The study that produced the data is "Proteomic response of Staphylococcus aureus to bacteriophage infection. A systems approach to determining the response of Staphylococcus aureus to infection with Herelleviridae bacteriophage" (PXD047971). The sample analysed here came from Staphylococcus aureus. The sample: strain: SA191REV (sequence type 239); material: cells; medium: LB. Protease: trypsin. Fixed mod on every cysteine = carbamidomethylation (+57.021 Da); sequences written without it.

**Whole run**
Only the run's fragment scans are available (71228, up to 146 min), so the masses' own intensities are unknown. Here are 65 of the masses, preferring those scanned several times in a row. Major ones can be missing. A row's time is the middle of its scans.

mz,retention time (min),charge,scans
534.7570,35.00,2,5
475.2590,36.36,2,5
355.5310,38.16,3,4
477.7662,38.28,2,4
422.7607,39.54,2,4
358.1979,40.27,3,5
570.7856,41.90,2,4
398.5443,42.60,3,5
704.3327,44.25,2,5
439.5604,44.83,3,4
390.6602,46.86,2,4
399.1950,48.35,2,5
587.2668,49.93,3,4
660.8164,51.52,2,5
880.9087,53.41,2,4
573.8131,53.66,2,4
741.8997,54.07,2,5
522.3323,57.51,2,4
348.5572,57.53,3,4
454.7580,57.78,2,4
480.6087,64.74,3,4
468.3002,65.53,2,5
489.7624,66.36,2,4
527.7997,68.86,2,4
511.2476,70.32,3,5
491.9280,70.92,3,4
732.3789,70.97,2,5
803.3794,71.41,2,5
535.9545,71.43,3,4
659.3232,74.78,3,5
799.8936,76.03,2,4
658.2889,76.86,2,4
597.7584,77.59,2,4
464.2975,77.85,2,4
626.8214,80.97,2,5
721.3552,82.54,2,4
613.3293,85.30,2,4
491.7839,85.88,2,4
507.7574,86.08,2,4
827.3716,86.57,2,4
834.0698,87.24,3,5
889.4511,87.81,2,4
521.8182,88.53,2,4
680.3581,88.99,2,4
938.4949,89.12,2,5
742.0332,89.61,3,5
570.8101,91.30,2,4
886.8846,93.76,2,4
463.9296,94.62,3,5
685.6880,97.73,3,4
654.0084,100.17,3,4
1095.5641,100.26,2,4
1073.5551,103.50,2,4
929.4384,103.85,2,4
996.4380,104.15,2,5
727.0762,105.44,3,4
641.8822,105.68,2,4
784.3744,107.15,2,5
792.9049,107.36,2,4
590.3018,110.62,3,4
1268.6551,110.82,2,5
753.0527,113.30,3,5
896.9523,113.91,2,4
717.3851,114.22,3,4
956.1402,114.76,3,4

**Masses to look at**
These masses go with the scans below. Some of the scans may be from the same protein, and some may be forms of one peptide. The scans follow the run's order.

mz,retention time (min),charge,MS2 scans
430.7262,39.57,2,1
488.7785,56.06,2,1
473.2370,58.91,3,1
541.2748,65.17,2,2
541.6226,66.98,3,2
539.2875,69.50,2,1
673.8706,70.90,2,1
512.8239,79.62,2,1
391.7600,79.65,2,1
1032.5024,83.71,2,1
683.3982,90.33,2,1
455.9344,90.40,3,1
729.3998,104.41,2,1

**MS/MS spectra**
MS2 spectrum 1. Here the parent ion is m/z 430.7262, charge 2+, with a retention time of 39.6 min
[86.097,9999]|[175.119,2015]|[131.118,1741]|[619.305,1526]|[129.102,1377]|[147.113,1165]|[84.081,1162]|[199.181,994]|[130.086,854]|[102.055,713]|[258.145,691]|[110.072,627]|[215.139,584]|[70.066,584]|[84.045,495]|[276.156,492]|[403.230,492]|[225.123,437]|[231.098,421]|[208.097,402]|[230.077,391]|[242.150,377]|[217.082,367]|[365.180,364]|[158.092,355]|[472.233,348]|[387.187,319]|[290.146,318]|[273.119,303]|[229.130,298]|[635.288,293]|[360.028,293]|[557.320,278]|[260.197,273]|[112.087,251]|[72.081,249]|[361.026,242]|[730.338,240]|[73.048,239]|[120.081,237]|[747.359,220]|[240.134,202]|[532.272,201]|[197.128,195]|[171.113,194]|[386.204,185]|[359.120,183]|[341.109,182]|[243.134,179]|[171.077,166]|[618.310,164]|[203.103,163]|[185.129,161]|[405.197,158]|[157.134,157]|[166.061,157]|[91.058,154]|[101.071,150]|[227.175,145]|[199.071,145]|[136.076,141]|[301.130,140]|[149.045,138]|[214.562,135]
Best hit: LQSELDR (0.99)
From: Valine--tRNA ligase (valS, Q99TJ8)
Fragment ions: 175.119 [y1]; 290.146 [y2]; 403.230 [y3]; 532.272 [y4]; 619.305 [y5]; 747.359 [y6]; 242.150 [b2]; 158.092 [y1-NH3]; 273.119 [y2-NH3]; 386.204 [y3-NH3]; 730.338 [y6-NH3]; 365.180 [y6-H2O^2]; 225.123 [b2-NH3]; 199.071 [int(SE-H2O)]; 215.139 [int(EL-CO)]; 217.082 [int(SE)]; 243.134 [int(EL)]; 84.045 [imm(E-H2O)]; 86.097 [imm(L/I)]; 101.071 [imm(Q)]; 102.055 [imm(E)]; 112.087 [imm(R-NH3)]

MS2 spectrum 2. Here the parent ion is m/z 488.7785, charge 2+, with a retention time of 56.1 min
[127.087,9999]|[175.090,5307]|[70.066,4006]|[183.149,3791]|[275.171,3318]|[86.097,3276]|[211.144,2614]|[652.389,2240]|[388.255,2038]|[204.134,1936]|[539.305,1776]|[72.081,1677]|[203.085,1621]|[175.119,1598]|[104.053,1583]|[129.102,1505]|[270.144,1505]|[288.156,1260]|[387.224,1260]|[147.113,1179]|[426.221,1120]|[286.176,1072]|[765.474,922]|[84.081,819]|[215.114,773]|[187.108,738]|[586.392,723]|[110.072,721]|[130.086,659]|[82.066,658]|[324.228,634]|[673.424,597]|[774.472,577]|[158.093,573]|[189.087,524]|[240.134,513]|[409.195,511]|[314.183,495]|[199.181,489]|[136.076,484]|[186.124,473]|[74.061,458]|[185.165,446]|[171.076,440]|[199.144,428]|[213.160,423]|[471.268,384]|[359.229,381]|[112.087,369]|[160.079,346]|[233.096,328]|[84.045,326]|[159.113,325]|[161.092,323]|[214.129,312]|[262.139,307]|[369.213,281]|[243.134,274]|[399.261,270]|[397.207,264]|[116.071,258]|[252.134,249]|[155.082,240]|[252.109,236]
Best hit: AMTSVVIAGK (0.99)
From: Valine--tRNA ligase (valS, Q99TJ8)
Fragment ions: 147.113 [y1]; 204.134 [y2]; 275.171 [y3]; 388.255 [y4]; 586.392 [y6]; 673.424 [y7]; 774.472 [y8]; 203.085 [b2]; 129.102 [y1-H2O]; 130.086 [y1-NH3]; 186.124 [y2-H2O]; 187.108 [y2-NH3]; 175.090 [a2]; 270.144 [int(TSV-H2O)]; 286.176 [int(SVV)]; 288.156 [int(TSV)]; 387.224 [int(TSVV)]; 399.261 [int(SVVI)]; 72.081 [imm(V)]; 74.061 [imm(T)]; 84.081 [imm(K-NH3)]; 86.097 [imm(L/I)]; 104.053 [imm(M)]
Likely interfering peptide: LPIIIHNR (2+), giving 175.119 [y1]; 211.144 [b2]; 324.228 [b3]; 426.221 [y3]; 539.305 [y4]; 652.389 [y5]; 765.474 [y6]

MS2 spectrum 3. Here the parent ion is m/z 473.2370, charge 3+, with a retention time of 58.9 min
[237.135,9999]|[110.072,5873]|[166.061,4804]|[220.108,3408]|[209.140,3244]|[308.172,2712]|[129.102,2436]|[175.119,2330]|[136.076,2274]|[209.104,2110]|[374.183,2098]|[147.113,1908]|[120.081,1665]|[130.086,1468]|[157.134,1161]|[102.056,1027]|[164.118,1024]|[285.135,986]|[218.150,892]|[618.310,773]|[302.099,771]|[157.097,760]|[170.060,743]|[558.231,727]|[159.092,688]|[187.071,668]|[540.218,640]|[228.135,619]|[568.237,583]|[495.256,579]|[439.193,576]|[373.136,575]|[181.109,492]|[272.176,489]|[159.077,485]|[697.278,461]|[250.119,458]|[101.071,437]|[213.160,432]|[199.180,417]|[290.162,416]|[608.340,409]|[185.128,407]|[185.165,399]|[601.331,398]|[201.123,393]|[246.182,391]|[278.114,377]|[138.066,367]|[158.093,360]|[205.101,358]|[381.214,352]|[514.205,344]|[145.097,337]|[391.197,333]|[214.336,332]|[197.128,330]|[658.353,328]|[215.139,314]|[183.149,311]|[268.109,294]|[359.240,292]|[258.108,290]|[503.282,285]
Best hit: HVSDEELINYAK (0.99)
From: ABC transporter ATP-binding protein/permease (LB359_00600, A0AAW4Y3B9)
Fragment ions: 147.113 [y1]; 218.150 [y2]; 381.214 [y3]; 495.256 [y4]; 608.340 [y5]; 237.135 [b2]; 439.193 [b4]; 568.237 [b5]; 697.278 [b6]; 129.102 [y1-H2O]; 130.086 [y1-NH3]; 201.123 [y2-NH3]; 209.140 [a2]; 228.135 [int(IN)]; 250.119 [int(NY-CO)]; 278.114 [int(NY)]; 391.197 [int(INY)]; 102.056 [imm(E)]; 110.072 [imm(H)]; 136.076 [imm(Y)]

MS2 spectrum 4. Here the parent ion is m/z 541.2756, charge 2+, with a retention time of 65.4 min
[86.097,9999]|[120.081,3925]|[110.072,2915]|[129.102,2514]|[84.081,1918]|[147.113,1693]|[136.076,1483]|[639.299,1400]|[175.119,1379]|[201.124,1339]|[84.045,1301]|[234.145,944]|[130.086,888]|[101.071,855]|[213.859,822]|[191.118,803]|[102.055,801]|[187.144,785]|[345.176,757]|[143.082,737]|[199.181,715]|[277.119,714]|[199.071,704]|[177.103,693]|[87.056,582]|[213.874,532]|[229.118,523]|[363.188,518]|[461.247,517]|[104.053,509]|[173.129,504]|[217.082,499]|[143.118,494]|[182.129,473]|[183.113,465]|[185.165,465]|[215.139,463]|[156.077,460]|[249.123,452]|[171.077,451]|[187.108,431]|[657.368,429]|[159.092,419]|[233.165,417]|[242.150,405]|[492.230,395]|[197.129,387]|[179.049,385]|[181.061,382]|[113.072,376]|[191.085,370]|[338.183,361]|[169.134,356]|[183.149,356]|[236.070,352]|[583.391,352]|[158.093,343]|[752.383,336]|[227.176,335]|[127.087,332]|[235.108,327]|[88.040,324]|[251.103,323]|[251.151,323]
Best hit: ESLIFEESK (0.99)
From: Valine--tRNA ligase (valS, Q99TJ8)
Fragment ions: 147.113 [y1]; 234.145 [y2]; 363.188 [y3]; 492.230 [y4]; 639.299 [y5]; 752.383 [y6]; 217.082 [b2]; 129.102 [y1-H2O]; 130.086 [y1-NH3]; 345.176 [y3-H2O]; 199.071 [b2-H2O]; 102.055 [a1]; 173.129 [int(SL-CO)]; 183.113 [int(SL-H2O)]; 199.181 [int(LI-CO)]; 201.124 [int(SL)]; 227.176 [int(LI)]; 249.123 [int(FE-CO)]; 277.119 [int(FE)]; 84.045 [imm(E-H2O)]; 84.081 [imm(K-NH3)]; 86.097 [imm(L/I)]; 120.081 [imm(F)]

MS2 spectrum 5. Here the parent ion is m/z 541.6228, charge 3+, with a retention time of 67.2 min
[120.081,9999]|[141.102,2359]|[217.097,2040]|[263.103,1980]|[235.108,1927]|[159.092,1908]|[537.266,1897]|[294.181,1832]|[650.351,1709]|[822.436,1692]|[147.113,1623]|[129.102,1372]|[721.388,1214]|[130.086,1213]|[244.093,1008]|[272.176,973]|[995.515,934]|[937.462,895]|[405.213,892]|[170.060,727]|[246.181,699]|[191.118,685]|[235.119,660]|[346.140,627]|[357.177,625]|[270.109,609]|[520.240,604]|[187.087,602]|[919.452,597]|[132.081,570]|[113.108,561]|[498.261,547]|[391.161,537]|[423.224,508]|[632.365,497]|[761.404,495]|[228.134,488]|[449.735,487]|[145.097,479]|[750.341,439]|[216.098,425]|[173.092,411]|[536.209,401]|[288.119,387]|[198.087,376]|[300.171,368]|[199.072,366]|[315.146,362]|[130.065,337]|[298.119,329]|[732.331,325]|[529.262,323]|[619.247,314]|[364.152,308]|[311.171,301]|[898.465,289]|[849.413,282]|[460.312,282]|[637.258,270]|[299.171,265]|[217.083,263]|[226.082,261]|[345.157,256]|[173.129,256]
Best hit: IWQSLPHEGDTIVK (0.98)
From: Valine--tRNA ligase (valS, Q99TJ8)
Fragment ions: 147.113 [y1]; 246.181 [y2]; 460.312 [y4]; 632.365 [y6]; 761.404 [y7]; 898.465 [y8]; 449.735 [y8^2]; 995.515 [y9]; 498.261 [y9^2]; 300.171 [b2]; 129.102 [y1-H2O]; 130.086 [y1-NH3]; 272.176 [a2]; 159.092 [imm(W)]

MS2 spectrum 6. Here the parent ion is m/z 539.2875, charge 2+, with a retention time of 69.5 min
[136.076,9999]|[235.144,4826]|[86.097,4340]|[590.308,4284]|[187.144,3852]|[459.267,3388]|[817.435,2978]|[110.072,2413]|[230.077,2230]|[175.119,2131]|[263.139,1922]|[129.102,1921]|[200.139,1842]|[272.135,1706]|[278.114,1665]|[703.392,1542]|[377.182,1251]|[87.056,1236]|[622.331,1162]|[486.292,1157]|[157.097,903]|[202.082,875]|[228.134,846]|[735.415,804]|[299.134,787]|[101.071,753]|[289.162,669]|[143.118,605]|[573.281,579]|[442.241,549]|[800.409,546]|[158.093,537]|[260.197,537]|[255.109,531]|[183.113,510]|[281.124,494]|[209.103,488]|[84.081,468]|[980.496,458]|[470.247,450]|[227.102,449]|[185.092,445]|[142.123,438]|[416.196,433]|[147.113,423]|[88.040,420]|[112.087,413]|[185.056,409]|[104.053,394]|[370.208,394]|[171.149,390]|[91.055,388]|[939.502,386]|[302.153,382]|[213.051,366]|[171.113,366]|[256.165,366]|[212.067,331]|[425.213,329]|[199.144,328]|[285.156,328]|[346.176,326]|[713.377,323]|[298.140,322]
Best hit: DNILYGINR (0.99)
From: ABC transporter ATP-binding protein/permease (LB359_00600, A0AAW4Y3B9)
Fragment ions: 175.119 [y1]; 289.162 [y2]; 459.267 [y4]; 622.331 [y5]; 735.415 [y6]; 230.077 [b2]; 158.093 [y1-NH3]; 272.135 [y2-NH3]; 442.241 [y4-NH3]; 212.067 [b2-H2O]; 213.051 [b2-NH3]; 88.040 [a1]; 202.082 [a2]; 285.156 [int(GIN)]; 86.097 [imm(L/I)]; 87.056 [imm(N)]; 112.087 [imm(R-NH3)]; 136.076 [imm(Y)]

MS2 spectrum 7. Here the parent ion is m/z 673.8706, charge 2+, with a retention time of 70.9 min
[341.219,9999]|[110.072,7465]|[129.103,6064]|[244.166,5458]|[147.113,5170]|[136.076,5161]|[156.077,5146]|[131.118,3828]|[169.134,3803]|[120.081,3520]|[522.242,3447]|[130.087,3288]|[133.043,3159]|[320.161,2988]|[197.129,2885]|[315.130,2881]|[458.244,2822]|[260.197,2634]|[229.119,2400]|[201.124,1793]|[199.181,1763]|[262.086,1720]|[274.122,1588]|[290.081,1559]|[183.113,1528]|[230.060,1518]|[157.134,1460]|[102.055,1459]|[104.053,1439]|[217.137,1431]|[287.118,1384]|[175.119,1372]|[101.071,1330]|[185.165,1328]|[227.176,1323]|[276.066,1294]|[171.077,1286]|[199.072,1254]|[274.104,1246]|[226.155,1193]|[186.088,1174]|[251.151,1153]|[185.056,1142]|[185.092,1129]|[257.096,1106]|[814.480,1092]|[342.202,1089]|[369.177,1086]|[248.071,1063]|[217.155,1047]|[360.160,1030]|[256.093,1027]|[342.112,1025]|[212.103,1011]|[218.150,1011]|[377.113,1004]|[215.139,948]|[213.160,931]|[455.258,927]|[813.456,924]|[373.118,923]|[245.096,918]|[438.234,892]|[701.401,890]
Best hit: QTM[+15.9949]QQLVEIIK (0.60)
From: Valine--tRNA ligase (valS, Q99TJ8), if the peptide is right
Fragment ions: 147.113 [y1]; 260.197 [y2]; 129.103 [y1-H2O]; 130.087 [y1-NH3]; 212.103 [b2-H2O]; 101.071 [a1]; 102.055 [imm(E)]; 104.053 [imm(M)]

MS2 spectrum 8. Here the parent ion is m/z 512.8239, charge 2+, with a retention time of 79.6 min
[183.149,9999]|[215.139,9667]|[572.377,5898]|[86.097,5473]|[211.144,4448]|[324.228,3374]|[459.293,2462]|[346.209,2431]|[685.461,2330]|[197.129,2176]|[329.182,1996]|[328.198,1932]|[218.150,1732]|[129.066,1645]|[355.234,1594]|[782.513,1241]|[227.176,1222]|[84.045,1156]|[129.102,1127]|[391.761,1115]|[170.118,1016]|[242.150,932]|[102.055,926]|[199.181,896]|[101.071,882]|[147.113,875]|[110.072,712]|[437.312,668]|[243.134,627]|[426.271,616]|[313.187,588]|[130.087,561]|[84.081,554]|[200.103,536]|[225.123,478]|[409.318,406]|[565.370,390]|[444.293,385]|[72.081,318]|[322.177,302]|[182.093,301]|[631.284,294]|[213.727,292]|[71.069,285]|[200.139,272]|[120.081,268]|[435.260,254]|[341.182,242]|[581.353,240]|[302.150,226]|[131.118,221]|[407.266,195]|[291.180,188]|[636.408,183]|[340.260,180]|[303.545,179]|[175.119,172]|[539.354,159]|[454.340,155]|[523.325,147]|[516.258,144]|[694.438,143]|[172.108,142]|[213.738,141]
Best hit: EIPILIQAK (0.99)
From: Valine--tRNA ligase (valS, Q99TJ8)
Fragment ions: 147.113 [y1]; 218.150 [y2]; 346.209 [y3]; 459.293 [y4]; 572.377 [y5]; 685.461 [y6]; 782.513 [y7]; 391.761 [y7^2]; 243.134 [b2]; 129.102 [y1-H2O]; 130.087 [y1-NH3]; 200.139 [y2-H2O]; 328.198 [y3-H2O]; 329.182 [y3-NH3]; 225.123 [b2-H2O]; 322.177 [b3-H2O]; 435.260 [b4-H2O]; 102.055 [a1]; 215.139 [a2]; 172.108 [int(QA-CO)]; 183.149 [int(IP-CO)]; 199.181 [int(IL-CO)]; 200.103 [int(QA)]; 211.144 [int(IP)]; 227.176 [int(IL)]; 242.150 [int(IQ)]; 313.187 [int(IQA)]; 324.228 [int(IPI)]; 340.260 [int(ILI)]; 355.234 [int(LIQ)]; 426.271 [int(LIQA)]; 437.312 [int(IPIL)]; 565.370 [int(PILIQ)]; 636.408 [int(PILIQA)]; 84.045 [imm(E-H2O)]; 84.081 [imm(K-NH3)]; 86.097 [imm(L/I)]; 101.071 [imm(Q)]

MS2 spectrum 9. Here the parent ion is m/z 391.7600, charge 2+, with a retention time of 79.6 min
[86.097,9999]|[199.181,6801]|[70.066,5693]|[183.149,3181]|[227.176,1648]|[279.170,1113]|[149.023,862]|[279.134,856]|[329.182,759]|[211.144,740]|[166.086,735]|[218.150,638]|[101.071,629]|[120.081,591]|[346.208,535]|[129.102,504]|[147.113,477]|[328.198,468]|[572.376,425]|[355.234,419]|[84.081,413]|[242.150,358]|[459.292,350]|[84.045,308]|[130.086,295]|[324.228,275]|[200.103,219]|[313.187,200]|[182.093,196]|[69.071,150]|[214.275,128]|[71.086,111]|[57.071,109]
Compared with scan 8, this peptide measures about 242.13 Da lighter. Recurring here: scan 8's y1, y2, y3, y4 and y5.
Best hit: PILIQAK (0.85)
From: Valine--tRNA ligase (valS, Q99TJ8)
Fragment ions: 147.113 [y1]; 218.150 [y2]; 346.208 [y3]; 459.292 [y4]; 572.376 [y5]; 211.144 [b2]; 324.228 [b3]; 129.102 [y1-H2O]; 130.086 [y1-NH3]; 328.198 [y3-H2O]; 329.182 [y3-NH3]; 183.149 [a2]; 199.181 [int(IL-CO)]; 200.103 [int(QA)]; 227.176 [int(IL)]; 242.150 [int(IQ)]; 313.187 [int(IQA)]; 355.234 [int(LIQ)]; 70.066 [imm(P)]; 84.045 [imm(Q-NH3)]; 84.081 [imm(K-NH3)]; 86.097 [imm(L/I)]; 101.071 [imm(Q)]

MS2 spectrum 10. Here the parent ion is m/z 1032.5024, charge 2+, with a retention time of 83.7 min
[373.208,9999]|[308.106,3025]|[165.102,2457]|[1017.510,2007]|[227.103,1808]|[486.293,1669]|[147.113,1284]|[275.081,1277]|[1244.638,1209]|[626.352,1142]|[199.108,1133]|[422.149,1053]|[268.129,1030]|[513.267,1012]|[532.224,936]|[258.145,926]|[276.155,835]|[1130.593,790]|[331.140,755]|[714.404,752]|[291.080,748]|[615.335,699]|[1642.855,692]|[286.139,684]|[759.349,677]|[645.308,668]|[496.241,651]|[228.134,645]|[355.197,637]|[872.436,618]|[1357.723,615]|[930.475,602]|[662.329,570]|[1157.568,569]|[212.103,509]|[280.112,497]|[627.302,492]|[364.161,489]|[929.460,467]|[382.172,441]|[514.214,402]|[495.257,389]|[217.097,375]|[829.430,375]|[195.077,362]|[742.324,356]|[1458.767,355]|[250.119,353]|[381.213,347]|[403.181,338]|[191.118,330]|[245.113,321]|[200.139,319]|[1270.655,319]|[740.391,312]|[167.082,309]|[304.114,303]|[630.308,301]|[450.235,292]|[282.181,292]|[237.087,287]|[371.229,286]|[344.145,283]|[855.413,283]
Best hit: FCNPSTLNISTDVEIPEK (0.99)
From: Valine--tRNA ligase (valS, Q99TJ8)
Fragment ions: 147.113 [y1]; 276.155 [y2]; 373.208 [y3]; 486.293 [y4]; 615.335 [y5]; 714.404 [y6]; 829.430 [y7]; 930.475 [y8]; 1017.510 [y9]; 1130.593 [y10]; 1244.638 [y11]; 1357.723 [y12]; 1458.767 [y13]; 1642.855 [y15]; 308.106 [b2]; 422.149 [b3]; 258.145 [y2-H2O]; 355.197 [y3-H2O]; 280.112 [a2]; 199.108 [int(PE-CO)]; 200.139 [int(LN-CO)]; 212.103 [int(NP)]; 227.103 [int(PE)]; 228.134 [int(LN)]; 268.129 [int(PST-H2O)]; 275.081 [int(CN)]; 286.139 [int(PST)]; 304.114 [int(STD)]; 344.145 [int(DVE)]; 403.181 [int(STDV)]; 513.267 [int(PSTLN)]; 626.352 [int(PSTLNI)]

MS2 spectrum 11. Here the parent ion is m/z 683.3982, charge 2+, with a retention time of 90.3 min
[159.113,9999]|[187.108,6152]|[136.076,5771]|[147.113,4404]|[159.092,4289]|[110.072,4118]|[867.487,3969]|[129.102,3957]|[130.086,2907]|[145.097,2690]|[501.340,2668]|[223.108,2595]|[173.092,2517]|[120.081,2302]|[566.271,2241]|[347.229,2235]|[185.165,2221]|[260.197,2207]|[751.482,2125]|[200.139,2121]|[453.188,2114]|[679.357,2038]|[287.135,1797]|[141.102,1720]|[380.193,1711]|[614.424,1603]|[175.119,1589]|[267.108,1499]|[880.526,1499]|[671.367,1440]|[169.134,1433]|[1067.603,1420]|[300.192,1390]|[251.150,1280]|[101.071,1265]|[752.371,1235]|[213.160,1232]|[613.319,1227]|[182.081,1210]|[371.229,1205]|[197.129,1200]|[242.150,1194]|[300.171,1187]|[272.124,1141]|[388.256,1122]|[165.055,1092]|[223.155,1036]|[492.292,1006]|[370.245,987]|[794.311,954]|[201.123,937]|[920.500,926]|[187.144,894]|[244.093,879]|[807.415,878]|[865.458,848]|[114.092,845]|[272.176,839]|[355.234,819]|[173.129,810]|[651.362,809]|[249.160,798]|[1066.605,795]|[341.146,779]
Best hit: SVLWEHIIQLK (0.99)
From: ABC transporter ATP-binding protein/permease (LB359_00600, A0AAW4Y3B9)
Fragment ions: 147.113 [y1]; 260.197 [y2]; 388.256 [y3]; 501.340 [y4]; 614.424 [y5]; 751.482 [y6]; 880.526 [y7]; 1066.605 [y8]; 187.108 [b2]; 300.192 [b3]; 752.371 [b6]; 865.458 [b7]; 129.102 [y1-H2O]; 130.086 [y1-NH3]; 370.245 [y3-H2O]; 371.229 [y3-NH3]; 159.113 [a2]; 355.234 [int(IIQ)]; 380.193 [int(EHI)]; 453.188 [int(WEH)]; 492.292 [int(HIIQ)]; 566.271 [int(LWEH)]; 101.071 [imm(Q)]; 110.072 [imm(H)]; 159.092 [imm(W)]

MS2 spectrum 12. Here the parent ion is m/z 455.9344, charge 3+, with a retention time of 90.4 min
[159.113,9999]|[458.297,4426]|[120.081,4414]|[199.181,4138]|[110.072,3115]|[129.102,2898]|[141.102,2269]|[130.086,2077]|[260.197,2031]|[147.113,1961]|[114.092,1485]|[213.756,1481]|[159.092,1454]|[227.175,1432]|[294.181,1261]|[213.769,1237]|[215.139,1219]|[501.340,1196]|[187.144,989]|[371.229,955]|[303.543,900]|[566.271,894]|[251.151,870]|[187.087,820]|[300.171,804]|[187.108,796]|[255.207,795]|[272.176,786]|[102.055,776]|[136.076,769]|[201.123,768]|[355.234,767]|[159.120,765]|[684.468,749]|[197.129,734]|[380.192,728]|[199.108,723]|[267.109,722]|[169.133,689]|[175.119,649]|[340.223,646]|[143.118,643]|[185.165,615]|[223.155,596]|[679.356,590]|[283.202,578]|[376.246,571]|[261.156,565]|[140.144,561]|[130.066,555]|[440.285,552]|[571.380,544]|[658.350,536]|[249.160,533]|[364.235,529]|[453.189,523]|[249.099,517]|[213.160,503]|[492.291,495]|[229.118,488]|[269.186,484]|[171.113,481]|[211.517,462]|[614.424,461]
Same neutral mass as scan 11, at another charge and at about the same time. Recurring here: that scan's b2, y1, y2, y4 and y5.
Best hit: SVLWEHIIQLK (0.99)
From: ABC transporter ATP-binding protein/permease (LB359_00600, A0AAW4Y3B9)
Fragment ions: 147.113 [y1]; 260.197 [y2]; 501.340 [y4]; 614.424 [y5]; 376.246 [y6^2]; 187.108 [b2]; 129.102 [y1-H2O]; 130.086 [y1-NH3]; 371.229 [y3-NH3]; 159.113 [a2]; 355.234 [int(IIQ)]; 364.235 [int(HII)]; 380.192 [int(EHI)]; 453.189 [int(WEH)]; 492.291 [int(HIIQ)]; 566.271 [int(LWEH)]; 102.055 [imm(E)]; 110.072 [imm(H)]; 159.092 [imm(W)]

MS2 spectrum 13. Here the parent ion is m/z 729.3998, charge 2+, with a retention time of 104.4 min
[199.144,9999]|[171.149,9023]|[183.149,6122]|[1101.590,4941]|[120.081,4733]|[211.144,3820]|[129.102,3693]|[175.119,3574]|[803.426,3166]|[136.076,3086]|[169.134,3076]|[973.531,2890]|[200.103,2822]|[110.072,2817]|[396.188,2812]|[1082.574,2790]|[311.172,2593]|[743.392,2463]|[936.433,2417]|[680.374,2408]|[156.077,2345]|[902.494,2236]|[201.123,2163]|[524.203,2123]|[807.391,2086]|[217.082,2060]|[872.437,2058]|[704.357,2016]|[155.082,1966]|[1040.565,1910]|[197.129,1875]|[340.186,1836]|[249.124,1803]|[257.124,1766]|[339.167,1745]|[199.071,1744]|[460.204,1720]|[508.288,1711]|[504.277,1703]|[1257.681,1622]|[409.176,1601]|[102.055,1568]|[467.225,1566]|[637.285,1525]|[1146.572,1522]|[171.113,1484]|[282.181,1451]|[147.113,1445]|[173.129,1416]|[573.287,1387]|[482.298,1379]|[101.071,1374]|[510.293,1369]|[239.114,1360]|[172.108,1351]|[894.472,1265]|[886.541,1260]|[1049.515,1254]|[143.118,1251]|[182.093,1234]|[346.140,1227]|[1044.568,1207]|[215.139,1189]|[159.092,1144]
Best hit: VVLPLEGLIDM[+15.9949]DK (0.99)
From: Valine--tRNA ligase (valS, Q99TJ8)
Fragment ions: 147.113 [y1]; 409.176 [y3]; 524.203 [y4]; 637.285 [y5]; 807.391 [y7]; 936.433 [y8]; 1049.515 [y9]; 1146.572 [y10]; 199.144 [b2]; 129.102 [y1-H2O]; 573.287 [y5-CH4SO]; 743.392 [y7-CH4SO]; 872.437 [y8-CH4SO]; 460.204 [y8-NH3^2]; 1082.574 [y10-CH4SO]; 171.149 [a2]; 340.186 [int(PLE)]; 510.293 [int(PLEGL)]; 102.055 [imm(E)]
Likely interfering peptide: QAGVGAAVVAELSER (2+), giving 175.119 [y1]; 200.103 [b2]; 257.124 [b3]; 504.277 [y4]; 704.357 [y6]; 803.426 [y7]; 902.494 [y8]; 973.531 [y9]; 1044.568 [y10]; 1101.590 [y11]; 1257.681 [y13]

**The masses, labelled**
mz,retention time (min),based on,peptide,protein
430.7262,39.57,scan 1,LQSELDR,valS
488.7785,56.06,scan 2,AMTSVVIAGK,valS
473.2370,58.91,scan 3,HVSDEELINYAK,ABC transporter ATP-binding protein/permease (A0AAW4Y3B9)
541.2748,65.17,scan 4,ESLIFEESK,valS
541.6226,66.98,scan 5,IWQSLPHEGDTIVK,valS
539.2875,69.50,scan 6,DNILYGINR,ABC transporter ATP-binding protein/permease (A0AAW4Y3B9)
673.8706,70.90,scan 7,QTM[+15.9949]QQLVEIIK (uncertain),"valS, if the peptide is right"
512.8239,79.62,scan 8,EIPILIQAK,valS
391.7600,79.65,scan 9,PILIQAK,valS
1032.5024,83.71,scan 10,FCNPSTLNISTDVEIPEK,valS
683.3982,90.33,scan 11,SVLWEHIIQLK,ABC transporter ATP-binding protein/permease (A0AAW4Y3B9)
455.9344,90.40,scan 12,SVLWEHIIQLK,ABC transporter ATP-binding protein/permease (A0AAW4Y3B9)
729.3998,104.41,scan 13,VVLPLEGLIDM[+15.9949]DK,valS

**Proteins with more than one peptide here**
- Scans 1, 2, 4, 5, 8, 9, 10 and 13: 8 peptides of Valine--tRNA ligase (valS, Q99TJ8). These scans cover residues 691-704, 712-720, 747-755, 773-813 and 825-831 of its 876 residues. Scan 7 may belong here too.
- Scans 3, 6, 11 and 12: 3 peptides of ABC transporter ATP-binding protein/permease (LB359_00600, A0AAW4Y3B9). These scans cover residues 93-103 and 427-447 of its 575 residues.